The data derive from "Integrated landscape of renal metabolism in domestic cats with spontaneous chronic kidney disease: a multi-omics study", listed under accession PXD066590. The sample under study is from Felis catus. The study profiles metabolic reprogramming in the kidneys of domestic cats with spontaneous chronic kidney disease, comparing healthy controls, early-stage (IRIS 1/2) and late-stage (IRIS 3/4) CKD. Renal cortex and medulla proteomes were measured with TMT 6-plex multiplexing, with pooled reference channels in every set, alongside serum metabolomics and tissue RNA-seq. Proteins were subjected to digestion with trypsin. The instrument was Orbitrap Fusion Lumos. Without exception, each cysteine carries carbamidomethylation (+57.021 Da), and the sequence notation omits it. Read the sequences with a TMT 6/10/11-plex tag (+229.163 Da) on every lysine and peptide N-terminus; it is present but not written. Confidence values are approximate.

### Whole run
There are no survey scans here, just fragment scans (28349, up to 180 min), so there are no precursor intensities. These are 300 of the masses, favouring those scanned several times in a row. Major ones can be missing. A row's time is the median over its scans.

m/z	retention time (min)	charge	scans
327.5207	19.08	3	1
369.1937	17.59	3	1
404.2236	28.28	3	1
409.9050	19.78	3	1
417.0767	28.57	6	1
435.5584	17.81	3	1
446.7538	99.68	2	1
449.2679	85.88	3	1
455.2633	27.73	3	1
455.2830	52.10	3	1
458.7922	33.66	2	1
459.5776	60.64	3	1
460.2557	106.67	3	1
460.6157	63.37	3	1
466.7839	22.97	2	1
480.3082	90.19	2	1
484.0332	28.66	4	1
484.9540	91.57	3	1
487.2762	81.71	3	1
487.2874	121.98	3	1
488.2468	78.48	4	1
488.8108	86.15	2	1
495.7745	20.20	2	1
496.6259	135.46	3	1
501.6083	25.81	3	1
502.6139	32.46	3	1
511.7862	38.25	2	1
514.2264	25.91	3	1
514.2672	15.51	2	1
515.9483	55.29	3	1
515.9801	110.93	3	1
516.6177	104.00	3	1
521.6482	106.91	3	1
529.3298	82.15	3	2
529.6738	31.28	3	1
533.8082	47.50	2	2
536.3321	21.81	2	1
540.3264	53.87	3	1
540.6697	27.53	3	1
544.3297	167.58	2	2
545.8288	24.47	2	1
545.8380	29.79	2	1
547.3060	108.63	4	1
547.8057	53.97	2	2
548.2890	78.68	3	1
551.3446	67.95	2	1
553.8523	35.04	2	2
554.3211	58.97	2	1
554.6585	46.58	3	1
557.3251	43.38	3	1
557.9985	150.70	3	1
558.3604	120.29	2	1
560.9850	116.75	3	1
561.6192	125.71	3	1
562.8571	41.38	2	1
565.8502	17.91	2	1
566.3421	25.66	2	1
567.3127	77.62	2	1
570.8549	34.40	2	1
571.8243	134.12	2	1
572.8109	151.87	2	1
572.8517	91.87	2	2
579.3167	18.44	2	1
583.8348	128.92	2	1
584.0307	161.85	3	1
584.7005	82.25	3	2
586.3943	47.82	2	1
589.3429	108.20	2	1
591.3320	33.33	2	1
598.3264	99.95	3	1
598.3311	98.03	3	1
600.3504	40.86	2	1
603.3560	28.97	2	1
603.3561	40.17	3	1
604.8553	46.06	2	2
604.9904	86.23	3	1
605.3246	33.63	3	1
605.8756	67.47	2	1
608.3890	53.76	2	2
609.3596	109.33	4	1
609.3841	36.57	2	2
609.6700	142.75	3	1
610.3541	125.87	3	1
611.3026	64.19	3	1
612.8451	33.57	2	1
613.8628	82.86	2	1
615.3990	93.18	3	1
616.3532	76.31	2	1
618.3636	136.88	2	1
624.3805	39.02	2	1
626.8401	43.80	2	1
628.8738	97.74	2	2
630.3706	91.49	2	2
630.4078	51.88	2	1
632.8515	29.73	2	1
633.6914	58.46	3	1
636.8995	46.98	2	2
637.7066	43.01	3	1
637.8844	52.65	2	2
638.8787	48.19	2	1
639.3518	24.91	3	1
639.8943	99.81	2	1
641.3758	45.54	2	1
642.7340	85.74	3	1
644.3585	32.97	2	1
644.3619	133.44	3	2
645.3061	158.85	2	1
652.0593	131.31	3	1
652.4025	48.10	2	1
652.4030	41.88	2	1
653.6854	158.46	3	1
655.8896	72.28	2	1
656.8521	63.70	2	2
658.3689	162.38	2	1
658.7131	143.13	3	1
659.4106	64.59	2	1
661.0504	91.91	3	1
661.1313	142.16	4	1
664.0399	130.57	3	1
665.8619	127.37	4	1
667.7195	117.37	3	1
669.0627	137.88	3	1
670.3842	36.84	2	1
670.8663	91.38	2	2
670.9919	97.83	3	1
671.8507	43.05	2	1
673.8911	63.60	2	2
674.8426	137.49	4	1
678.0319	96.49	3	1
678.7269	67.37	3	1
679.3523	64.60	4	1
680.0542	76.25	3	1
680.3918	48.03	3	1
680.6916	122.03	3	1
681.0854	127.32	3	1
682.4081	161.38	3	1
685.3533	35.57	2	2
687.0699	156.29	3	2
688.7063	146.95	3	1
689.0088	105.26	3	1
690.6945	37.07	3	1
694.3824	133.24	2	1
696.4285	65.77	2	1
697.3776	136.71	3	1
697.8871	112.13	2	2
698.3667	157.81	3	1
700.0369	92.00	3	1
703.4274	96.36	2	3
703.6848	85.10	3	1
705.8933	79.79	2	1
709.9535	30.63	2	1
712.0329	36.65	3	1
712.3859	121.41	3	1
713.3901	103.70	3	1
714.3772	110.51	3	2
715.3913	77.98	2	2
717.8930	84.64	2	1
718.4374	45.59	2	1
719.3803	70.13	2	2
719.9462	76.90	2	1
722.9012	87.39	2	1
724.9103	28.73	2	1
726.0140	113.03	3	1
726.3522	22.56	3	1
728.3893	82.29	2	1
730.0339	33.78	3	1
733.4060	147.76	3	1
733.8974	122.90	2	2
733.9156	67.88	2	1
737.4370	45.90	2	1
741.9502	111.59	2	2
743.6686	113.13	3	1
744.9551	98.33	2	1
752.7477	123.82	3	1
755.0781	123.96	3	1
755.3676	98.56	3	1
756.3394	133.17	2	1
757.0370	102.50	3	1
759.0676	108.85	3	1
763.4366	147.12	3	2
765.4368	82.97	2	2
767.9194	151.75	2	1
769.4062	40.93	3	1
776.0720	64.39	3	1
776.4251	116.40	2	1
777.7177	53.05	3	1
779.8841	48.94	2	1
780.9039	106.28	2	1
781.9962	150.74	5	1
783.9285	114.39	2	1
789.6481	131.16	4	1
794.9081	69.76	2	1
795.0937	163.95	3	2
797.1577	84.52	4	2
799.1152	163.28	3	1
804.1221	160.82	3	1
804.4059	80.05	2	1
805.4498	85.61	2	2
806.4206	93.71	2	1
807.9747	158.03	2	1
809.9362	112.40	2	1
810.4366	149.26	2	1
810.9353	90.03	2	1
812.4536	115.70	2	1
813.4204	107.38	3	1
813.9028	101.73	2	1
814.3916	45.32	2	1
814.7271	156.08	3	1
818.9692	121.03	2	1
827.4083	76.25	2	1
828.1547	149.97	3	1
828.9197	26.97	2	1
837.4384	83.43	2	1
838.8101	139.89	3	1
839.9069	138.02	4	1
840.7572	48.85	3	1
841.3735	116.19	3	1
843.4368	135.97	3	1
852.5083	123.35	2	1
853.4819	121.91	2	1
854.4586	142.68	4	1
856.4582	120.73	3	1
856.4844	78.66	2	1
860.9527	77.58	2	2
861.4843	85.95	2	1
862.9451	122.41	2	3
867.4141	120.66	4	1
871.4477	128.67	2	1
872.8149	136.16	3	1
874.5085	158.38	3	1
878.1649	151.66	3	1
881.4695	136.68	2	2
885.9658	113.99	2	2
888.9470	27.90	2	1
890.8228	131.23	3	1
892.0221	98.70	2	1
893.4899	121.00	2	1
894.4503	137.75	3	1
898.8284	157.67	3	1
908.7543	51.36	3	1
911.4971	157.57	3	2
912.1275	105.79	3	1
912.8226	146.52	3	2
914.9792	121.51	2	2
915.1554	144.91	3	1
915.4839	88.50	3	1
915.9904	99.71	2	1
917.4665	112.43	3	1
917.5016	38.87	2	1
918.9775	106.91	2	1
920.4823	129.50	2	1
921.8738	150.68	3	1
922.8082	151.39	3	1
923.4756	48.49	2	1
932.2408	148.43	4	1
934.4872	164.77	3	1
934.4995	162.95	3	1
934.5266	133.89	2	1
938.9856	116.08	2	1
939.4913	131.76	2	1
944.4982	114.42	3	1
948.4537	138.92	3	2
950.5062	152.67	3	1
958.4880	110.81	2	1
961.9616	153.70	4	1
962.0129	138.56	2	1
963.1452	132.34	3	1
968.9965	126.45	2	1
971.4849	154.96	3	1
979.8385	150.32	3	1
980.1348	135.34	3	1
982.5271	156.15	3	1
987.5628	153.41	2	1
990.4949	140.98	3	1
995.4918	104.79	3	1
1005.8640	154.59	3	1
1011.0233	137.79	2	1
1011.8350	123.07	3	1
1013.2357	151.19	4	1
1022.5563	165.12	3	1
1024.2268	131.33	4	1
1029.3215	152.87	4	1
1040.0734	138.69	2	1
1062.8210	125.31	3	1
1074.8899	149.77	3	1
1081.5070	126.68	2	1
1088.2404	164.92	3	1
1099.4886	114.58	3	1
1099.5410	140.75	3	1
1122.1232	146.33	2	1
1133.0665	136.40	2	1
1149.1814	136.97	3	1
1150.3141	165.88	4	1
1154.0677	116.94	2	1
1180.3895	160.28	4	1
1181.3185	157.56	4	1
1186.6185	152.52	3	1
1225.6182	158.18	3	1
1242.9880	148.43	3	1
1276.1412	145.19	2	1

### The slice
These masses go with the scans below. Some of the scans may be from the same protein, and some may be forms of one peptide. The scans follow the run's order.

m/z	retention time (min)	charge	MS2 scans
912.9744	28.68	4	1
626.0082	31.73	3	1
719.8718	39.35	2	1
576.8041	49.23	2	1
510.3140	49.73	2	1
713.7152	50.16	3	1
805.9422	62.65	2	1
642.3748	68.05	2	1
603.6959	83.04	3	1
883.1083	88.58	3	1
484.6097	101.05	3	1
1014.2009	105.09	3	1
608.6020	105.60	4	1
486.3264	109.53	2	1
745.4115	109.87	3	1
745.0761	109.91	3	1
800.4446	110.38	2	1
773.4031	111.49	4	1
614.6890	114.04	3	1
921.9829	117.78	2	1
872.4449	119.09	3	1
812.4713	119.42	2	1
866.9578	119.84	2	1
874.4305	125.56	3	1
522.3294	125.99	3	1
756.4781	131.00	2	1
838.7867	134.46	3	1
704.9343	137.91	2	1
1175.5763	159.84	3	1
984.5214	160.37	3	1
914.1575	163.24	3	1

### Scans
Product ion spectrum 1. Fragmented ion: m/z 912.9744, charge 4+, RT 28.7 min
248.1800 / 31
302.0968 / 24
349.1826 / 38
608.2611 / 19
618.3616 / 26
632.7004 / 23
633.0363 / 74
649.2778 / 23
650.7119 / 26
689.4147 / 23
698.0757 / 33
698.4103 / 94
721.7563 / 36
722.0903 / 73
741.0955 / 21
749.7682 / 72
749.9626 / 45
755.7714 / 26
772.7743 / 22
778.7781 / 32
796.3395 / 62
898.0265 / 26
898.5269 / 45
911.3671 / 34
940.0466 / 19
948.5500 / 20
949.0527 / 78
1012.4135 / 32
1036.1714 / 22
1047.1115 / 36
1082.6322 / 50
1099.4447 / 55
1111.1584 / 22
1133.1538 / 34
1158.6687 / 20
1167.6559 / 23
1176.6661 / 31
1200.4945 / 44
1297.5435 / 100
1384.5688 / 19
Peptide: QEKPAEKPAETPVATSPTSTDSTSGDSSR - 99%
From: UV excision repair protein RAD23 (RAD23B, A0ABI7WU66)
Peaks accounted for:
y3	349.18
y6	608.26
b11+++	633.04
y13++	649.28
b13+++	698.41
b14+++	722.09
b7++	749.96
b15+++	755.77
y8	796.34
b10++	898.53
y9	911.37
b11-H2O++	940.05
b11++	949.05
y10	1012.41
b13++	1047.11
b14++	1082.63
y11	1099.44
b15++	1133.15
b16-H2O++	1167.66
b16++	1176.67
y12	1200.49
y13	1297.54
y14	1384.57

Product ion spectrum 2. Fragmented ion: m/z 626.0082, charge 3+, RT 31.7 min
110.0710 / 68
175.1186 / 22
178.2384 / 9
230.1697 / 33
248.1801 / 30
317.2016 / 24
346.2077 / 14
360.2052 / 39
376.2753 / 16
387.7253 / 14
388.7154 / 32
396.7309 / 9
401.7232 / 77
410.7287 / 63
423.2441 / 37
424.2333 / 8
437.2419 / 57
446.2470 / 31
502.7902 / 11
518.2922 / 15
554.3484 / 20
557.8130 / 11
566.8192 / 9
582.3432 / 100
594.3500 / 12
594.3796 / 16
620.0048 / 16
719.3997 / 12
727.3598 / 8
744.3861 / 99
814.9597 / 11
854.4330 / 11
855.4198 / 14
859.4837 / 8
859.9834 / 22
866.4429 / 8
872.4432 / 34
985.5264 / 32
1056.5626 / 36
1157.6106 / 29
Peptide: SPPAHTAIQPELTER - 99%
From: A-kinase anchor protein 2 C-terminal domain-containing protein (PALM2AKAP2, A0ABI7WIE6)
Peaks accounted for:
immonium H	110.07
y1	175.12
tag ion	230.17
b1	317.20
b5++	360.21
b6-H2O++	401.72
b6++	410.73
b7-H2O++	437.24
b7++	446.25
b8++	502.79
y4	518.29
a4	554.35
b9-H2O++	557.81
b9++	566.82
b4	582.34
precursor-H2O+++	620.00
b5	719.40
y6-NH3	727.36
y6	744.39
y7-H2O	854.43
y7-NH3	855.42
y7	872.44
y8	985.53
y9	1056.56
y10	1157.61

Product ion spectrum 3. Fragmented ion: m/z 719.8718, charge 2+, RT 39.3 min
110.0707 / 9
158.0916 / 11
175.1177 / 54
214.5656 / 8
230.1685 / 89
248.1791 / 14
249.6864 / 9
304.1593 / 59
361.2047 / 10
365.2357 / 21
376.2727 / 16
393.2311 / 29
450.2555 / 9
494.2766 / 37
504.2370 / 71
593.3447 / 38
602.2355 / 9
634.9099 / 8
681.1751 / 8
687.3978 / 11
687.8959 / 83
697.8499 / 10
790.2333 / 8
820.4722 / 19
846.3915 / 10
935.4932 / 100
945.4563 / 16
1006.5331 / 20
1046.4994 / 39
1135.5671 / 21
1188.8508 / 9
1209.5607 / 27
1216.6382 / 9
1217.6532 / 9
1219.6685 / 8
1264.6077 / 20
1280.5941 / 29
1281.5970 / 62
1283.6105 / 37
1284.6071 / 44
Peptide: YTVQVDAEER - 99%
From: ATP synthase peripheral stalk subunit d, mitochondrial (ATP5PD, A0ABI8AL43)
Peaks accounted for:
y1-NH3	158.09
y1	175.12
tag ion	230.17
y2	304.16
a1	365.24
b1	393.23
b2	494.28
y4	504.24
b3	593.34
y5-NH3	602.24
b5	820.47
y7	846.39
b6	935.49
y8	945.46
b7	1006.53
y9	1046.50
b8	1135.57
b9	1264.61

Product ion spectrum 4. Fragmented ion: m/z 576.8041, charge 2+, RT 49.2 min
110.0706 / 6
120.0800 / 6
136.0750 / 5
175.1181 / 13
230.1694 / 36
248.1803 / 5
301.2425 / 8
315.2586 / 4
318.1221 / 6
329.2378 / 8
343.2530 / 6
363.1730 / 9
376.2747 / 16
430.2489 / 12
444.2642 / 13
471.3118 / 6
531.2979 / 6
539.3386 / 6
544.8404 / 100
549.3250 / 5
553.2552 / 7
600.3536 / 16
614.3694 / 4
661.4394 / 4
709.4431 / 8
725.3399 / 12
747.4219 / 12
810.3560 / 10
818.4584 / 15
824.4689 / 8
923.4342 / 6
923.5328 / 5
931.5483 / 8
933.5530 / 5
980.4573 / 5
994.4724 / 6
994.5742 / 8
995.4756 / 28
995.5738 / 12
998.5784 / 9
Peptide: LQEFACR - 99%
From: Glycoside hydrolase family 38 central domain-containing protein (MAN2C1, A0ABI7ZX74)
Peaks accounted for:
immonium F	120.08
y1	175.12
tag ion	230.17
a1	315.26
y2-NH3	318.12
b1	343.25
b2	471.31
y4	553.26
b3	600.35
b4	747.42
y6	810.36
b5	818.46

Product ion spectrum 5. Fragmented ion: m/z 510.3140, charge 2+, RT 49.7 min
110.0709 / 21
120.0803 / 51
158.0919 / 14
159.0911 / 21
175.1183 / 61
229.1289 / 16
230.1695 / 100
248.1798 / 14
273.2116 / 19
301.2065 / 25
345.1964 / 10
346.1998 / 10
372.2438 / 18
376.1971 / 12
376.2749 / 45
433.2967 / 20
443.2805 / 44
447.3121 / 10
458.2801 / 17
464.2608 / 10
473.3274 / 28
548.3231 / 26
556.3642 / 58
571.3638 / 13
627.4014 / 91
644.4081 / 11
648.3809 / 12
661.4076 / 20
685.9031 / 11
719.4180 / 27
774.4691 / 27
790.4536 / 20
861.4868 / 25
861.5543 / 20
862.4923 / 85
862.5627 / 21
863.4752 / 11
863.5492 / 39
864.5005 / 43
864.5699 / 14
Peptide: AAAIAFAR - 99%
From: Dehydrogenase/reductase SDR family member 6 (BDH2, A0ABI8A0G2)
Peaks accounted for:
immonium F	120.08
y1-NH3	158.09
y1	175.12
y2-NH3	229.13
tag ion	230.17
a1	273.21
b1	301.21
b2	372.24
y3-NH3	376.20
b3	443.28
y4	464.26
b4	556.36
b5	627.40
y6	648.38
y7	719.42
b6	774.47

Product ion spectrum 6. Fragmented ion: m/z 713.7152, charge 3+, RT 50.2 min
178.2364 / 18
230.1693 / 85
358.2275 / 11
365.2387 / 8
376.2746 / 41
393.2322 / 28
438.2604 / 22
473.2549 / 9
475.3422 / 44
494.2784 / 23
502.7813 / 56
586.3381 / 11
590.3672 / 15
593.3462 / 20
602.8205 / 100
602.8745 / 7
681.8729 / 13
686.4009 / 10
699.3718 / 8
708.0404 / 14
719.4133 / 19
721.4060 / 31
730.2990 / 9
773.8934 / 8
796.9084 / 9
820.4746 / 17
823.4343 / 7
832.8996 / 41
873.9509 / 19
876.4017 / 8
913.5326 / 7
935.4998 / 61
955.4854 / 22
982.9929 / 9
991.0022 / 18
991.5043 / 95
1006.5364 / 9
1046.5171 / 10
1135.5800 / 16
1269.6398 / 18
Relative to scan 3, this peptide measures about 700.39 Da heavier. The peaks in common include scan 3's b1, b2, b3, b5, b6, b7 and b8.
Peptide: YTVQVDAEEREDVK - 99%
From: ATP synthase peripheral stalk subunit d, mitochondrial (ATP5PD, A0ABI8AL43)
Peaks accounted for:
tag ion	230.17
a1	365.24
y1	376.27
b1	393.23
y5++	438.26
y2	475.34
b2	494.28
y6++	502.78
y3	590.37
b3	593.35
y8++	602.82
precursor-NH3+++	708.04
y4	719.41
b4	721.41
y11++	773.89
b5	820.47
y12++	823.43
b12++	832.90
y13++	873.95
b6	935.50
b7	1006.54
b8	1135.58

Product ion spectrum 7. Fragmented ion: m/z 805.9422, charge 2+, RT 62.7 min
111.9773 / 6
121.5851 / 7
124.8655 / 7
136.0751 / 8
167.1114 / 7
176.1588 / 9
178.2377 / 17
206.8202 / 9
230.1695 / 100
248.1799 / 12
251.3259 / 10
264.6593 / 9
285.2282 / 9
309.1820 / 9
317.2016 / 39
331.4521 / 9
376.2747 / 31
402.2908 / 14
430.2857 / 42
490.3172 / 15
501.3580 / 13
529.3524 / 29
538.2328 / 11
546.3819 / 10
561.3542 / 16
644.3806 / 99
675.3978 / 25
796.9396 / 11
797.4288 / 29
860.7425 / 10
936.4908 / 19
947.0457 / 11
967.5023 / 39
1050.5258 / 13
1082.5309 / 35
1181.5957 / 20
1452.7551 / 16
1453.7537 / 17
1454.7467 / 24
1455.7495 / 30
Peptide: SLVDYENANK - 99%
From: PX domain-containing protein (SNX6, A0ABI7X929)
Peaks accounted for:
immonium Y	136.08
tag ion	230.17
b1	317.20
y1	376.27
a2	402.29
b2	430.29
y2	490.32
a3	501.36
b3	529.35
y3	561.35
b4	644.38
y4	675.40
precursor-H2O++	796.94
precursor-NH3++	797.43
b6	936.49
y6	967.50
b7	1050.53
y7	1082.53
y8	1181.60

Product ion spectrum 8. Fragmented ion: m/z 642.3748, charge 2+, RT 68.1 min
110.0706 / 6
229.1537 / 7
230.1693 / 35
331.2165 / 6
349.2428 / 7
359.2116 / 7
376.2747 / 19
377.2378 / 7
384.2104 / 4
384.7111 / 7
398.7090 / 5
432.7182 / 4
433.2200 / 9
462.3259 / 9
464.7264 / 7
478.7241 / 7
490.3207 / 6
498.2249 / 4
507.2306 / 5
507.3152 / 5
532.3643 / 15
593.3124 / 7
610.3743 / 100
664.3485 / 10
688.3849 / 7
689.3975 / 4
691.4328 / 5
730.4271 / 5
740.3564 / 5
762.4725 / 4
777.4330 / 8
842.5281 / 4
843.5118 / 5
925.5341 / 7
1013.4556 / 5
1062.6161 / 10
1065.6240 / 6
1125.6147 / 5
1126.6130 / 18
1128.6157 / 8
Peptide: EYAAIMK - 99%
From: FGGY carbohydrate kinase domain containing (FGGY, A0ABI7ZLU9)
Peaks accounted for:
tag ion	230.17
a1	331.22
b1	359.21
y1	376.27
y2	507.32
b3	593.31
b4	664.35
y4	691.43
y5	762.47
b5	777.43
y6	925.53

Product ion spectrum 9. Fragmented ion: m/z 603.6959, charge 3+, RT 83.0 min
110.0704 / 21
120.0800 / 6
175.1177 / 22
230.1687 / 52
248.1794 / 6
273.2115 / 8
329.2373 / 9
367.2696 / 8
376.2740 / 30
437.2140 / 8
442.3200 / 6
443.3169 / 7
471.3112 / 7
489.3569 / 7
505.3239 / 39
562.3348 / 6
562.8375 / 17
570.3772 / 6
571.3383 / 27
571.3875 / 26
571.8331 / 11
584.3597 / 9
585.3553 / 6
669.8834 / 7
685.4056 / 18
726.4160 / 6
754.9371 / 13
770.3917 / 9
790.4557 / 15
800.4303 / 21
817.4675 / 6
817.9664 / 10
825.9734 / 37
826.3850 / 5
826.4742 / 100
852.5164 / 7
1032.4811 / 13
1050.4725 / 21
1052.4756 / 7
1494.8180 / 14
Peptide: AGLVDDFEKK - 99%
From: ATP synthase peripheral stalk subunit d, mitochondrial (ATP5PD, A0ABI8AL43)
Peaks accounted for:
immonium F	120.08
tag ion	230.17
a1	273.21
y2++	367.27
y1	376.27
a3	443.32
b3	471.31
y4++	505.32
y5++	562.84
b4	570.38
y7++	669.88
b5	685.41
y9++	754.94
b6	800.43

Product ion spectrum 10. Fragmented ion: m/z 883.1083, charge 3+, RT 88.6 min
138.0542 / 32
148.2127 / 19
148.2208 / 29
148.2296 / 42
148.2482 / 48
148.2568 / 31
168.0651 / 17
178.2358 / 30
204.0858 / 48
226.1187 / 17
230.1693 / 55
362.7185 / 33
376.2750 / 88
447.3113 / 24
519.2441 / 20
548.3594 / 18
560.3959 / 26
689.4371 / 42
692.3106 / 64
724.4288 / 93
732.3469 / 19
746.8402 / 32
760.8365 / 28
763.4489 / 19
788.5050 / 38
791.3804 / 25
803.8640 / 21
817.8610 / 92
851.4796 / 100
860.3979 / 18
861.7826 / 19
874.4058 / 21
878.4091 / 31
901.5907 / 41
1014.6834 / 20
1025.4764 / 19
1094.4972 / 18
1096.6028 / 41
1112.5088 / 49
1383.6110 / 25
Peptide: MSEDVSFSPQDETQIPNHK - 90%
From: Pleckstrin homology domain containing A5 (PLEKHA5, A0ABI7Y2F1)
Peaks accounted for:
tag ion	230.17
y4++	362.72
y1	376.28
b4	692.31
y4	724.43
b5	791.38
b6-H2O	860.40
b6	878.41
b7	1025.48
b8-H2O	1094.50
b8	1112.51

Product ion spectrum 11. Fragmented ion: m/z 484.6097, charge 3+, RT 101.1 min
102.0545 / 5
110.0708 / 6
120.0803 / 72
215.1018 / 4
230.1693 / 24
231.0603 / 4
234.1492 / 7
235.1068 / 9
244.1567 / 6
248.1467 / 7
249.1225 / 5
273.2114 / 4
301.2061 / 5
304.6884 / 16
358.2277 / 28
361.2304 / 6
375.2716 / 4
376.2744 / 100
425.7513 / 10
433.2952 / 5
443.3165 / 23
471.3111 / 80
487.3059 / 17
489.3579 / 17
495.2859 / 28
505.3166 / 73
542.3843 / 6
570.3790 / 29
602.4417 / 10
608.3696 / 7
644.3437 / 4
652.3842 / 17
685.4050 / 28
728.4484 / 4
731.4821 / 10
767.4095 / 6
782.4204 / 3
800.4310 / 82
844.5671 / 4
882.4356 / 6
Against scan 9, the neutral mass is about 357.26 Da lighter. Shared peaks include scan 9's b3, b4, b5, b6 and y1.
Peptide: AGLVDDFEK - 99%
From: ATP synthase peripheral stalk subunit d, mitochondrial (ATP5PD, A0ABI8AL43)
Peaks accounted for:
immonium E	102.05
immonium F	120.08
VD internal	215.10
tag ion	230.17
DD internal	231.06
y2-H2O++	244.16
a1	273.21
b1	301.21
b2	358.23
y1	376.27
a3	443.32
b3	471.31
y2-H2O	487.31
y2	505.32
a4	542.38
b4	570.38
y3	652.38
b5	685.41
y4	767.41
b6-H2O	782.42
b6	800.43
y5	882.44

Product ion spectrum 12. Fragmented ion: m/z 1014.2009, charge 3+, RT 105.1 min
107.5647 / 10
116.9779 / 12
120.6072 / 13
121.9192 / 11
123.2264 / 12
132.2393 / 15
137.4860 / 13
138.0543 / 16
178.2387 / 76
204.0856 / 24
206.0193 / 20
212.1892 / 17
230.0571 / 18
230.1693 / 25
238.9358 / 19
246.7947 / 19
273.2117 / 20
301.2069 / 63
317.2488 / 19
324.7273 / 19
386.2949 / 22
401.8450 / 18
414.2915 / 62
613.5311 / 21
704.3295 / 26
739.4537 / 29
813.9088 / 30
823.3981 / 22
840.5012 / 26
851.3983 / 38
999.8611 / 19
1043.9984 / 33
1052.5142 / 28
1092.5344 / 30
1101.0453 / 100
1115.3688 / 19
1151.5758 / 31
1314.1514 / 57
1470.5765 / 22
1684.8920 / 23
Peptide: ALPVETPPPGPEGAPSAPRPVPGACFSR - 60%
From: Selenoprotein O (SELENOO, A0ABI7ZX50), if the peptide is right
Peaks accounted for:
tag ion	230.17
a1	273.21
b1	301.21
a2	386.29
b2	414.29
b5	739.45
y16++	813.91
b6	840.50
y21-NH3++	1044.00
y21++	1052.51
y22-NH3++	1092.53
y22++	1101.05
y23++	1151.58
y26++	1314.15

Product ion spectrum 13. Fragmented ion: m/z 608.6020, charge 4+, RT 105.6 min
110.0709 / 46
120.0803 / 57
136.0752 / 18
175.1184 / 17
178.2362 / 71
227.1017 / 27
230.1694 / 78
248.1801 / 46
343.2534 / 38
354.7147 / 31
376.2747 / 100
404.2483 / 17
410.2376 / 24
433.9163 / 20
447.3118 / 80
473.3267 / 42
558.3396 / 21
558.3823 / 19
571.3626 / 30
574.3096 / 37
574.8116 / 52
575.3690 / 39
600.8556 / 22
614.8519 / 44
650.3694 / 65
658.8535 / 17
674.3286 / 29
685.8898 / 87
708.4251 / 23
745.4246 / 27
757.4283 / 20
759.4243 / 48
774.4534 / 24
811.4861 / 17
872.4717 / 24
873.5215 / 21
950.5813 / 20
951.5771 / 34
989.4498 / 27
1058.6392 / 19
Peptide: LIDHVVQGHAAFPELQAK - 99%
From: FGGY carbohydrate kinase domain containing (FGGY, A0ABI7ZLU9)
Peaks accounted for:
immonium H	110.07
immonium F	120.08
PE internal	227.10
tag ion	230.17
b1	343.25
b4++	354.71
y1	376.27
b5++	404.25
b9+++	410.24
b10+++	433.92
y2	447.31
y3-NH3	558.34
b3	571.36
y3	575.37
b9++	614.85
b10++	650.37
b11++	685.89
b4	708.43
b12++	759.42
b14++	872.47

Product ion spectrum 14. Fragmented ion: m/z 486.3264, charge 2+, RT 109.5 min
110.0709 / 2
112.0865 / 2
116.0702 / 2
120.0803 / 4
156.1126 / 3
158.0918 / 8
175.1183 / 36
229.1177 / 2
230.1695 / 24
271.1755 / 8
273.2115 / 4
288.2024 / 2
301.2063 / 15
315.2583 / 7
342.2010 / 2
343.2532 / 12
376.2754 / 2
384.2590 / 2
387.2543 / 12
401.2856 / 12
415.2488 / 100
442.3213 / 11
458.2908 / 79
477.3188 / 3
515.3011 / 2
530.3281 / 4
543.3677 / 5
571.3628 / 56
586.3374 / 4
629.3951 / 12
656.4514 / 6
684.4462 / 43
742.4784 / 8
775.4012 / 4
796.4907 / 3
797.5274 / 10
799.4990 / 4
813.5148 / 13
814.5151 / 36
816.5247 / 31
Peptide: no confident match

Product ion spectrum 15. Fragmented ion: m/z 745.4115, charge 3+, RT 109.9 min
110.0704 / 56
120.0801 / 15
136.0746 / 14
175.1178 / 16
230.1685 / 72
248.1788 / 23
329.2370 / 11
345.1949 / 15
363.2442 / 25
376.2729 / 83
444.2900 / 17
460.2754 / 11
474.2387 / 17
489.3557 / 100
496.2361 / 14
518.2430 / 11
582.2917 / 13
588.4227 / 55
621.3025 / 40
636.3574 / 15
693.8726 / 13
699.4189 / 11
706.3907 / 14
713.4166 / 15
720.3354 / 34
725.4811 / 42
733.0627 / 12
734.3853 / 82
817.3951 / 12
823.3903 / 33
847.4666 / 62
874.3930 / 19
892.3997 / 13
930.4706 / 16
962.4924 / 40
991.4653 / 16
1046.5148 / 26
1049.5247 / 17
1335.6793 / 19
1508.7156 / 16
Peptide: DEFLIN(+0.98)SQTTEHVIK selected as M+1 - 90%
From: isoleucine--tRNA ligase (IARS2, A0ABI7W322)
Peaks accounted for:
immonium H	110.07
immonium F	120.08
tag ion	230.17
b1	345.19
y4++	363.24
y1	376.27
b2	474.24
y2	489.36
y3	588.42
b3	621.30
y9++	636.36
y10++	693.87
a4	706.39
y4	725.48
b4	734.39
b12++	823.39
b5	847.47
b6	962.49
b7	1049.52
b11	1508.72

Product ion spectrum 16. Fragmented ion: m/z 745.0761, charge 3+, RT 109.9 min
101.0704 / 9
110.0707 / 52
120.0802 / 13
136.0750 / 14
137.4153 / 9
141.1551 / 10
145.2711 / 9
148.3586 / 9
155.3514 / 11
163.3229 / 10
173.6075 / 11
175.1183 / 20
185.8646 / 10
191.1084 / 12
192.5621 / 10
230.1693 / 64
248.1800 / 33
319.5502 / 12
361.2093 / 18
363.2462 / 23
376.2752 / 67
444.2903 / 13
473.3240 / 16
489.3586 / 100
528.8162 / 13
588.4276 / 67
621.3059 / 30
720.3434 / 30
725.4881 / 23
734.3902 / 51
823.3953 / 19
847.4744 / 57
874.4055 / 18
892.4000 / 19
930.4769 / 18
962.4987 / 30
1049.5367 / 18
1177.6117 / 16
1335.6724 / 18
Peptide: DEFLIN(+0.98)SQTTEHVIK - 98%
From: isoleucine--tRNA ligase (IARS2, A0ABI7W322)
Peaks accounted for:
immonium Q	101.07
immonium H	110.07
immonium F	120.08
tag ion	230.17
y4++	363.25
y1	376.28
y2	489.36
y7++	528.82
y3	588.43
b3	621.31
y4	725.49
b4	734.39
b12++	823.40
b5	847.47
b6	962.50
b7	1049.54

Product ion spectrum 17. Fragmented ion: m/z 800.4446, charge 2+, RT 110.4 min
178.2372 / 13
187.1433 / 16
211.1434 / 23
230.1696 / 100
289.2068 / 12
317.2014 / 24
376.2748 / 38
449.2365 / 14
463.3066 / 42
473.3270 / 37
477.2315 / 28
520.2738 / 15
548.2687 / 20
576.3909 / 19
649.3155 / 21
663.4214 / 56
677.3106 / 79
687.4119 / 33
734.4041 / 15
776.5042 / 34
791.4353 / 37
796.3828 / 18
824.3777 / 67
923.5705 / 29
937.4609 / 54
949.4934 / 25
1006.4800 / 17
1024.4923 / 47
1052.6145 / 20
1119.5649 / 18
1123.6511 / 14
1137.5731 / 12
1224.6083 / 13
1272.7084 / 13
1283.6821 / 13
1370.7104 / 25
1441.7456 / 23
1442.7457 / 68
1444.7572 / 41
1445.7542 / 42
Peptide: SCAEFLSLSK - 99%
From: ATP synthase peripheral stalk subunit d, mitochondrial (ATP5PD, A0ABI8AL43)
Peaks accounted for:
tag ion	230.17
a1	289.21
b1	317.20
y1	376.27
a2	449.24
y2	463.31
b2	477.23
a3	520.27
b3	548.27
y3	576.39
a4	649.32
y4	663.42
b4	677.31
y5	776.50
precursor-H2O++	791.44
a5	796.38
b5	824.38
y6	923.57
b6	937.46
b7-H2O	1006.48
b7	1024.49
y7	1052.61
b8-H2O	1119.56
y8	1123.65
b8	1137.57
b9	1224.61
y9	1283.68

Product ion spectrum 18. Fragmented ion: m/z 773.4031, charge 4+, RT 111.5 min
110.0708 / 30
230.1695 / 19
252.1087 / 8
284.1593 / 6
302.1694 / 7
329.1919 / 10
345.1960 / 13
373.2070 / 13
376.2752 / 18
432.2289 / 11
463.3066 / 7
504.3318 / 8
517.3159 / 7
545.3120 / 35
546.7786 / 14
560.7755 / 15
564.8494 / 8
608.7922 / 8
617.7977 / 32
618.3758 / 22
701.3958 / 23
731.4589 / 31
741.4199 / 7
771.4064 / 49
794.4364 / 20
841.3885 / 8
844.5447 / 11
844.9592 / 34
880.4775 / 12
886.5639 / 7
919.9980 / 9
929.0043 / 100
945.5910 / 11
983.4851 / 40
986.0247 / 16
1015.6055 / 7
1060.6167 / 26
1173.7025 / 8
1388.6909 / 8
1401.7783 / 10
Peptide: DSLPEPDHNPATWGSELELSKPGR - 99%
From: Caspase recruitment domain-containing protein (MAVS, A0ABI8AKZ1)
Peaks accounted for:
immonium H	110.07
tag ion	230.17
HN internal	252.11
y3	329.19
b1	345.20
b2	432.23
a3	517.32
b3	545.31
b8++	560.78
y8++	564.85
b9-H2O++	608.79
b9++	617.80
y11++	701.40
b5	771.41
y12++	794.44
y13++	844.96
y14++	880.48
y6	886.56
y15-H2O++	920.00
y15++	929.00
b7	983.49
y16++	986.02
y7	1015.61
y11	1401.78

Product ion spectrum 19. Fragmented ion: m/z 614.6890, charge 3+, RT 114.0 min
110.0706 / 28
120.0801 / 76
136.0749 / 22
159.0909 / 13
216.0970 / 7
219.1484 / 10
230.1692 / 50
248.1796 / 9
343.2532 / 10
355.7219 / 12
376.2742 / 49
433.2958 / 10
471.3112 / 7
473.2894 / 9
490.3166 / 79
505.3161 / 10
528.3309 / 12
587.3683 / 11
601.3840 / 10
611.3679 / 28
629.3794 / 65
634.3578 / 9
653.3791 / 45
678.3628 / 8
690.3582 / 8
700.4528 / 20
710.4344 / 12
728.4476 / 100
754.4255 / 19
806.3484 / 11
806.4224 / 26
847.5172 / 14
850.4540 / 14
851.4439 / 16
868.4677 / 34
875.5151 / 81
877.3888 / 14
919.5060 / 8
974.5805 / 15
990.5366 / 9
Peptide: LGAGTVFVNTYNK - 99%
From: 10-formyltetrahydrofolate dehydrogenase (ALDH1L1, A0ABI7XFW3)
Peaks accounted for:
immonium F	120.08
immonium Y	136.07
NT internal	216.10
tag ion	230.17
b1	343.25
y1	376.27
b3	471.31
y2-NH3	473.29
y2	490.32
b4	528.33
a5	601.38
b5-H2O	611.37
b5	629.38
y3	653.38
a6	700.45
b6-H2O	710.43
b6	728.45
y4	754.43
a7	847.52
y5-H2O	850.45
y5-NH3	851.44
y5	868.47
b7	875.52
b8	974.58

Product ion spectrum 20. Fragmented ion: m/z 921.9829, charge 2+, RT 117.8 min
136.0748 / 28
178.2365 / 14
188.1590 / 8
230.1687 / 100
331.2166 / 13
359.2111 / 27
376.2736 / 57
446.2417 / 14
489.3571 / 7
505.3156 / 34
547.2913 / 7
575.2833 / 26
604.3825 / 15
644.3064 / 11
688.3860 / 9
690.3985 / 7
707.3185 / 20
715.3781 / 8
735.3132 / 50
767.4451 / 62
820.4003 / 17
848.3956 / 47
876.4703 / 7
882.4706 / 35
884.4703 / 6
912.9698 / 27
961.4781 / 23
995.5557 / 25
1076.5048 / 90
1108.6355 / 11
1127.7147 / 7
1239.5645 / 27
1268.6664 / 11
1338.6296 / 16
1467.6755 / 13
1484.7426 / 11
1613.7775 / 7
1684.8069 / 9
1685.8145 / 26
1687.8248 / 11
Peptide: ESECIIDYVEK - 99%
From: 10-formyltetrahydrofolate dehydrogenase (ALDH1L1, A0ABI7XFW3)
Peaks accounted for:
immonium Y	136.07
tag ion	230.17
a1	331.22
b1	359.21
y1	376.27
b2	446.24
y2	505.32
a3	547.29
b3	575.28
y3	604.38
a4	707.32
b4	735.31
y4	767.45
a5	820.40
b5	848.40
y5	882.47
precursor-H2O++	912.97
b6	961.48
y6	995.56
b7	1076.50
y7	1108.64
b8	1239.56
y8	1268.67
b9	1338.63
b10	1467.68
y10	1484.74

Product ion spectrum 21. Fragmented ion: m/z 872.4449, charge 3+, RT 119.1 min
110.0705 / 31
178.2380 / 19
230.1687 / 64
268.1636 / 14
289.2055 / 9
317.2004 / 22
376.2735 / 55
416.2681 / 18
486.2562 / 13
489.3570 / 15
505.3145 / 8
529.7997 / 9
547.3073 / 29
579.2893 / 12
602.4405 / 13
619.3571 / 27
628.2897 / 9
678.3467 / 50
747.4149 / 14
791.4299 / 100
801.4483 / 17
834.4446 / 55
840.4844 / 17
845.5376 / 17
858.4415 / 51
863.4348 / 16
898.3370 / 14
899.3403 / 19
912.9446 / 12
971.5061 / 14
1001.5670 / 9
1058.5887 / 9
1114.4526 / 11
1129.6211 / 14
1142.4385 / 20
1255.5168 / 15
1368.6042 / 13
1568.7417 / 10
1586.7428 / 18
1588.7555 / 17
Peptide: SVMMLPLGAVDDGEHSQNEK - 99%
From: Peptidase M20 dimerisation domain-containing protein (CNDP1, A0ABI7X591)
Peaks accounted for:
immonium H	110.07
tag ion	230.17
PLG internal	268.16
a1	289.21
b1	317.20
y1	376.27
b2	416.27
y6++	486.26
y2	505.31
b3	547.31
y8++	579.29
y3	619.36
y9-NH3++	628.29
b4	678.35
y4	747.41
b5	791.43
y5	834.44
y15++	912.94
y6	971.51
b7	1001.57
b8	1058.59
b9	1129.62

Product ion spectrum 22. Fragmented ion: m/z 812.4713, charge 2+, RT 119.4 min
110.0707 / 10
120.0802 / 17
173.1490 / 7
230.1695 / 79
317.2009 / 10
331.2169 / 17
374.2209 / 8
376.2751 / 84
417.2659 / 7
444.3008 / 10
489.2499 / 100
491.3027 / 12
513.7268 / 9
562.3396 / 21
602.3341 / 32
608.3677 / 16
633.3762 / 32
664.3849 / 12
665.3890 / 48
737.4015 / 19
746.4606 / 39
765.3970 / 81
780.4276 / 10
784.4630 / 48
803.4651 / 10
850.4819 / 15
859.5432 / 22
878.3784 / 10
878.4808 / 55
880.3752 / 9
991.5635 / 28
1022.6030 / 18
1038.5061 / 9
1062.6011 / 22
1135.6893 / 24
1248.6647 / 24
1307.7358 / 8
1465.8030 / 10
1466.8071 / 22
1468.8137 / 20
Peptide: SGDLYILAADK - 99%
From: isoleucine--tRNA ligase (IARS2, A0ABI7W322)
Peaks accounted for:
tag ion	230.17
b1	317.20
b2	374.22
y1	376.28
b3	489.25
y2	491.30
y3	562.34
b4	602.33
y4	633.38
a5	737.40
y5	746.46
b5	765.40
precursor-H2O++	803.47
a6	850.48
y6	859.54
b6	878.48
b7	991.56
y7	1022.60
b8	1062.60
y8	1135.69
b10	1248.66
y10	1307.74

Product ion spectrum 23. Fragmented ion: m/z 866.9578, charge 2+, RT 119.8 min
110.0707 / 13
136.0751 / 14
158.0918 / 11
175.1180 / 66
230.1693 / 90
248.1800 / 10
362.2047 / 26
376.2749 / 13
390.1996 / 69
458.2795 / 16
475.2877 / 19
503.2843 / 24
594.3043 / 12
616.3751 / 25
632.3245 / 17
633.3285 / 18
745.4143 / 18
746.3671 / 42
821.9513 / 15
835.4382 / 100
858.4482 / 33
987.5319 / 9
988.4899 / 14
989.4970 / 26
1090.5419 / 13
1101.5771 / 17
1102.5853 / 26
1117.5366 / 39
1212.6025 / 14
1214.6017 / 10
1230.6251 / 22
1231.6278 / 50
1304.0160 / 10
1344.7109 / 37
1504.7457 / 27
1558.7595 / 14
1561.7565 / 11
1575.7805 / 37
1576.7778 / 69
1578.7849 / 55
Peptide: CIENLEELQSLR - 99%
From: Protein phosphatase 1 regulatory subunit 7 (PPP1R7, A0ABI7XGP7)
Peaks accounted for:
y1-NH3	158.09
y1	175.12
tag ion	230.17
a1	362.20
b1	390.20
a2	475.29
b2	503.28
y5	616.38
b3	632.32
y6	745.41
b4	746.37
precursor-NH3++	858.45
y8	987.53
b6	988.49
y9	1101.58
b7	1117.54
b8-H2O	1212.60
b8	1230.63

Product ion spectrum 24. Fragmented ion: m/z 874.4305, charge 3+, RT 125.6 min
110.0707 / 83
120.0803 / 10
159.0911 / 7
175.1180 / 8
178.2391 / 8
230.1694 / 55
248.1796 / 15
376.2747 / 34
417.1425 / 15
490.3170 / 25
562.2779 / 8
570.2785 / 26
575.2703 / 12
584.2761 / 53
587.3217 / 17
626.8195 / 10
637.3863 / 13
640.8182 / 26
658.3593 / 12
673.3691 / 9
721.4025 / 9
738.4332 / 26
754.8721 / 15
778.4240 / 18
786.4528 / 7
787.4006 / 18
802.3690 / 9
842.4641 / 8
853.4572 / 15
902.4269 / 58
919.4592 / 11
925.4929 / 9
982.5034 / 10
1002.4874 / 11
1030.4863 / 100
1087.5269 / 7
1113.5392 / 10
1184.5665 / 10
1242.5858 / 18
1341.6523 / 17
Peptide: LDEAEDQHLVEMEDTFNK - 99%
From: CAP-Gly domain-containing protein (CLIP1, A0ABI8AHE6)
Peaks accounted for:
immonium H	110.07
immonium F	120.08
tag ion	230.17
y1	376.27
y2	490.32
b8-H2O++	575.27
b8++	584.28
b3	587.32
y3	637.39
b9++	640.82
b4	658.36
y4-NH3	721.40
y4	738.43
b11++	754.87
b5	787.40
y5	853.46
b6	902.43
y6	982.50
a7	1002.49
b7	1030.49
y7	1113.54
y8	1242.59
y9	1341.65

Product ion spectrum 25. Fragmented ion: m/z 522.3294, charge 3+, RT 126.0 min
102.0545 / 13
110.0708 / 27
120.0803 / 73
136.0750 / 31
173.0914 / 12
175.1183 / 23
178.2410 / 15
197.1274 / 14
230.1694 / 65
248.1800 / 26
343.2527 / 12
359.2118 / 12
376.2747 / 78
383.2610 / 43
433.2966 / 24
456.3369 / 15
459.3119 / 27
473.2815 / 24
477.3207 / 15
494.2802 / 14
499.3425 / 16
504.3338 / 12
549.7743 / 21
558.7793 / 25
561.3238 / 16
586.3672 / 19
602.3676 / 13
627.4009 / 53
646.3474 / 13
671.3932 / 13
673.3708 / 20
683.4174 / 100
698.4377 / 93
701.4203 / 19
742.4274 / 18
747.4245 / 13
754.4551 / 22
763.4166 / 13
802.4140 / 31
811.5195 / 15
Peptide: VVAAGALAPLGQLR - 99%
From: Ig-like domain-containing protein (ISLR, A0ABI7ZFK8)
Peaks accounted for:
y1	175.12
tag ion	230.17
y4	473.28
b3	499.34
y5	586.37
b5	627.40
y6	683.42
b6	698.44
y7	754.46
b7	811.52

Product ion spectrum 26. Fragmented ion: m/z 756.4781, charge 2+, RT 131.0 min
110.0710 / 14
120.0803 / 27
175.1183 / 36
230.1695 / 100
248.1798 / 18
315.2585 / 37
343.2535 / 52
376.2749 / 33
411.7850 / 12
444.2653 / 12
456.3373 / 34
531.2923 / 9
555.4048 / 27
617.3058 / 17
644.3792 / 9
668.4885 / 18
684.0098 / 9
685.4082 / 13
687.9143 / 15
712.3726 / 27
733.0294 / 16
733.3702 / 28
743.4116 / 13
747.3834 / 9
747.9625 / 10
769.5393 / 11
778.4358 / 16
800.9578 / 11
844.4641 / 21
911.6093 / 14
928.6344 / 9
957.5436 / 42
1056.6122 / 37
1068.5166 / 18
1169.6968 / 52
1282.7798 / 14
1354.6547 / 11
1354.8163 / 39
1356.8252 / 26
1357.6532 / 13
Peptide: IIVLTAAAQGIGR - 99%
From: Dehydrogenase/reductase SDR family member 6 (BDH2, A0ABI8A0G2)
Peaks accounted for:
y1	175.12
tag ion	230.17
a1	315.26
b1	343.25
b2	456.34
b3	555.40
b4	668.49
y8	743.41
precursor-NH3++	747.96
b5	769.54
y9	844.46
b7	911.61
y10	957.54
y11	1056.61
y12	1169.70

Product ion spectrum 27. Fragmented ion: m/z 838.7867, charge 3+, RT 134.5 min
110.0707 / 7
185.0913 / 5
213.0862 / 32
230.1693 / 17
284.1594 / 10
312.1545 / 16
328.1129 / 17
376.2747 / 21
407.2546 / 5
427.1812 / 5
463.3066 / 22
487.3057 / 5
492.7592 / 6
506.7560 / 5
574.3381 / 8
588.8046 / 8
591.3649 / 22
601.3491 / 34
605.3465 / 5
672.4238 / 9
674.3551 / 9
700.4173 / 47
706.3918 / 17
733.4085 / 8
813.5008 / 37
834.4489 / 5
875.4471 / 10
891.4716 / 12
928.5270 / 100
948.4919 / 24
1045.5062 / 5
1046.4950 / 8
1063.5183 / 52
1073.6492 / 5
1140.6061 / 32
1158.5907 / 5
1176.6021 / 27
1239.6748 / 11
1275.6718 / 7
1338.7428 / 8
Peptide: SLGNVIDPDVVIN(+0.98)GGQDQSK - 90%
From: isoleucine--tRNA ligase (IARS2, A0ABI7W322)
Peaks accounted for:
DP-CO internal	185.09
DP internal	213.09
tag ion	230.17
PDV internal	312.15
DPD internal	328.11
y1	376.27
DPDV internal	427.18
y2	463.31
b3	487.31
y3-NH3	574.34
y9++	588.80
y3	591.36
b4	601.35
a5	672.42
b5	700.42
y4	706.39
b6	813.50
y5	834.45
y6	891.47
b7	928.53
y7	948.49
y8-H2O	1045.51
y8-NH3	1046.50
y8	1063.52
b9	1140.61
y9-H2O	1158.59
y9	1176.60
b10	1239.67
y10	1275.67
b11	1338.74

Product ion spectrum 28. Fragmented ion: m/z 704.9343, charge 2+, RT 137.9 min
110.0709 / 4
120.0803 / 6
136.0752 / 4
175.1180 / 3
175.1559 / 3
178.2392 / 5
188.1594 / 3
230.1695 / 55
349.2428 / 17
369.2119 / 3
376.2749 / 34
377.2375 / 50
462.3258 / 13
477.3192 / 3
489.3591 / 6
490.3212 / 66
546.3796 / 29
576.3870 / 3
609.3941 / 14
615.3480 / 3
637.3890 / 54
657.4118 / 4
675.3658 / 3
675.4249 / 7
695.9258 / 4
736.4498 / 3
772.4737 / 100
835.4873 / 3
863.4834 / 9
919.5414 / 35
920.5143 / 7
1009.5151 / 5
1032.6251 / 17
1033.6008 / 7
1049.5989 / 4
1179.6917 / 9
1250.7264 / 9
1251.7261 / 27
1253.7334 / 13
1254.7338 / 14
Peptide: FLFPEGIK - 99%
From: 10-formyltetrahydrofolate dehydrogenase (ALDH1L1, A0ABI7XFW3)
Peaks accounted for:
immonium F	120.08
tag ion	230.17
a1	349.24
y1	376.27
b1	377.24
a2	462.33
y2	489.36
b2	490.32
y3	546.38
a3	609.39
b3	637.39
y4-H2O	657.41
y4	675.42
precursor-H2O++	695.93
y5	772.47
a5	835.49
b5	863.48
y6	919.54
y7	1032.63

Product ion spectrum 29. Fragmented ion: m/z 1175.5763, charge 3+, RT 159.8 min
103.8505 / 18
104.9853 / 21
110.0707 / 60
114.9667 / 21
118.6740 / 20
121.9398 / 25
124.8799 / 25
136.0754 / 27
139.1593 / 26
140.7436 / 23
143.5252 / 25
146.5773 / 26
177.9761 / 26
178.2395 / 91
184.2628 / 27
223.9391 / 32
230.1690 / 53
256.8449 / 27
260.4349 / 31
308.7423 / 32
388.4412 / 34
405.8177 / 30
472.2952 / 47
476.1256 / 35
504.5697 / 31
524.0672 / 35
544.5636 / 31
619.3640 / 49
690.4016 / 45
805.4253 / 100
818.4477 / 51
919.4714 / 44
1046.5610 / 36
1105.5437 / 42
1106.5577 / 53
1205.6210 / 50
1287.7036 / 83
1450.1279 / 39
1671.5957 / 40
Peptide: LEFAN(+0.98)GGWVMNDEAATHYGAIIDQMTLGLR selected as M+1 - 80%
From: Lysosomal alpha-mannosidase (MAN2B1, O46432), if the peptide is right
Peaks accounted for:
immonium H	110.07
immonium Y	136.08
tag ion	230.17
b2	472.30
b3	619.36
b4	690.40
b5	805.43
y7	818.45
b7	919.47
y9	1046.56
b8	1105.54
y12	1287.70

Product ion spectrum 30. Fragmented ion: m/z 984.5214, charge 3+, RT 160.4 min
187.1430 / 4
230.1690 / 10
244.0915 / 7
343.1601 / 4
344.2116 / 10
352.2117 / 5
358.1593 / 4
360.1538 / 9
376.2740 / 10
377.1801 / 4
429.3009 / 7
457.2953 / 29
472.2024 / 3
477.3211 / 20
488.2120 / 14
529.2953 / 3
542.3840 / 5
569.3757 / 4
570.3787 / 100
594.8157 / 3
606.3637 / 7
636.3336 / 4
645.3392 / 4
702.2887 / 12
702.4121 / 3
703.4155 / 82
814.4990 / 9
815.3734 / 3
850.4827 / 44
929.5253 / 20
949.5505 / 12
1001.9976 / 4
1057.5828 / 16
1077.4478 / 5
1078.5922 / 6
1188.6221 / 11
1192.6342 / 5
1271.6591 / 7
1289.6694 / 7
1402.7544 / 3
Peptide: NIIPFDQMTIEDLNEVFPETK - 99%
From: ATP synthase peripheral stalk subunit d, mitochondrial (ATP5PD, A0ABI8AL43)
Peaks accounted for:
tag ion	230.17
DQ internal	244.09
DLN internal	343.16
b1	344.21
y4++	352.21
IED internal	358.16
PFD internal	360.15
y1	376.27
a2	429.30
b2	457.30
EDLN internal	472.20
y2	477.32
PFDQ internal	488.21
a3	542.38
b3	570.38
y3	606.36
y4	703.42
b5	814.50
y5	850.48
b6	929.53
y6	949.55
b7	1057.58
y7	1078.59
b8	1188.62
y8	1192.63
b9-H2O	1271.66
b9	1289.67
b10	1402.75

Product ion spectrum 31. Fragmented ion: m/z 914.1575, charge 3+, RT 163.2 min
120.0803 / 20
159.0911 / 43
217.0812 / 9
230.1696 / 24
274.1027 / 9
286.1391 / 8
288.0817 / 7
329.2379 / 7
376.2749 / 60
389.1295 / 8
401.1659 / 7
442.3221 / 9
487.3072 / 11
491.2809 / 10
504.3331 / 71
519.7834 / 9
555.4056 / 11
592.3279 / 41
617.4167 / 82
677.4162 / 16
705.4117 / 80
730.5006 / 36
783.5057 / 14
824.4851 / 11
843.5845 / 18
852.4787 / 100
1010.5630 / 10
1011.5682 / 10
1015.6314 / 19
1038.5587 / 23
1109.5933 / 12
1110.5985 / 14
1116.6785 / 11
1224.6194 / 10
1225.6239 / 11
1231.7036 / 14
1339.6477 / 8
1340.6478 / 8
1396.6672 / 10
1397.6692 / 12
Peptide: GGFTIFWADDGLDTGDLLLQK - 99%
From: 10-formyltetrahydrofolate dehydrogenase (ALDH1L1, A0ABI7XFW3)
Peaks accounted for:
immonium F	120.08
immonium W	159.09
DT internal	217.08
tag ion	230.17
DTG internal	274.10
DGL internal	286.14
DDG internal	288.08
y1	376.27
DTGD internal	389.13
DDGL internal	401.17
y2-NH3	487.31
b3	491.28
y2	504.33
b4	592.33
y3	617.42
a5	677.42
b5	705.41
y4	730.50
a6	824.49
y5	843.58
b6	852.48
a7	1010.56
a7 isotope	1011.57
y7	1015.63
b7	1038.56
b8	1109.59
b8 isotope	1110.60
y8	1116.68
b9	1224.62
b9 isotope	1225.62
y9	1231.70
b10	1339.65
b10 isotope	1340.65
b11	1396.67
b11 isotope	1397.67

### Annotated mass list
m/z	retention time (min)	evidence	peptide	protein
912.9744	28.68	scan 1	QEKPAEKPAETPVATSPTSTDSTSGDSSR	RAD23B
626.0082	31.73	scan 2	SPPAHTAIQPELTER	PALM2AKAP2
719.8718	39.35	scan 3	YTVQVDAEER	ATP5PD
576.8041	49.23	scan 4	LQEFACR	MAN2C1
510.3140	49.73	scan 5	AAAIAFAR	BDH2
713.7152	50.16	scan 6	YTVQVDAEEREDVK	ATP5PD
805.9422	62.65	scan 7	SLVDYENANK	SNX6
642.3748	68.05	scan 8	EYAAIMK	FGGY
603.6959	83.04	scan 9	AGLVDDFEKK	ATP5PD
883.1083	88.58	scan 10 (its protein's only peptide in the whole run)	MSEDVSFSPQDETQIPNHK	PLEKHA5 (rests on one peptide)
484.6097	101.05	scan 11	AGLVDDFEK	ATP5PD
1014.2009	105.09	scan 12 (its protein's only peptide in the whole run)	ALPVETPPPGPEGAPSAPRPVPGACFSR (uncertain)	SELENOO, if the peptide is right (rests on one peptide)
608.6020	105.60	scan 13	LIDHVVQGHAAFPELQAK	FGGY
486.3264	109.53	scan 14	unlabelled	-
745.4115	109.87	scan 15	DEFLIN(+0.98)SQTTEHVIK selected as M+1	IARS2
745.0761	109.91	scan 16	DEFLIN(+0.98)SQTTEHVIK	IARS2
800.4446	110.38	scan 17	SCAEFLSLSK	ATP5PD
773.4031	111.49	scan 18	DSLPEPDHNPATWGSELELSKPGR	MAVS
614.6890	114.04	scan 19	LGAGTVFVNTYNK	ALDH1L1
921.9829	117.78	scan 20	ESECIIDYVEK	ALDH1L1
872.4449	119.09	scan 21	SVMMLPLGAVDDGEHSQNEK	CNDP1
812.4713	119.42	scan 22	SGDLYILAADK	IARS2
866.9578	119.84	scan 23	CIENLEELQSLR	PPP1R7
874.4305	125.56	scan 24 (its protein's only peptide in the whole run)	LDEAEDQHLVEMEDTFNK	CLIP1 (rests on one peptide)
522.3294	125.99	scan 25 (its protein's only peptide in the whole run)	VVAAGALAPLGQLR	ISLR (rests on one peptide)
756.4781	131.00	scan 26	IIVLTAAAQGIGR	BDH2
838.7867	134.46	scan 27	SLGNVIDPDVVIN(+0.98)GGQDQSK	IARS2
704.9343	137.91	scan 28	FLFPEGIK	ALDH1L1
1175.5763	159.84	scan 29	LEFAN(+0.98)GGWVMNDEAATHYGAIIDQMTLGLR selected as M+1 (uncertain)	MAN2B1, if the peptide is right
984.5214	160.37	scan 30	NIIPFDQMTIEDLNEVFPETK	ATP5PD
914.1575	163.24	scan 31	GGFTIFWADDGLDTGDLLLQK	ALDH1L1

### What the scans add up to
- Scans 3, 6, 9, 11, 17 and 30: 6 peptides of ATP synthase peripheral stalk subunit d, mitochondrial (ATP5PD, A0ABI8AL43). These scans cover residues 94-103, 116-139 and 154-174 of its 191 residues.
- Scans 5 and 26: 2 peptides of Dehydrogenase/reductase SDR family member 6 (BDH2, A0ABI8A0G2). These scans cover residues 9-29 of its 242 residues.
- Scans 8 and 13: 2 peptides of FGGY carbohydrate kinase domain containing (FGGY, A0ABI7ZLU9). These scans cover residues 337-354 and 566-572 of its 574 residues.
- Scans 15, 16, 22 and 27: 3 peptides of isoleucine--tRNA ligase (IARS2, A0ABI7W322). These scans cover residues 353-363, 568-582 and 695-714 of its 1040 residues.
- Scans 19, 20, 28 and 31: 4 peptides of 10-formyltetrahydrofolate dehydrogenase (ALDH1L1, A0ABI7XFW3). These scans cover residues 130-150, 167-174, 401-411 and 853-865 of its 902 residues.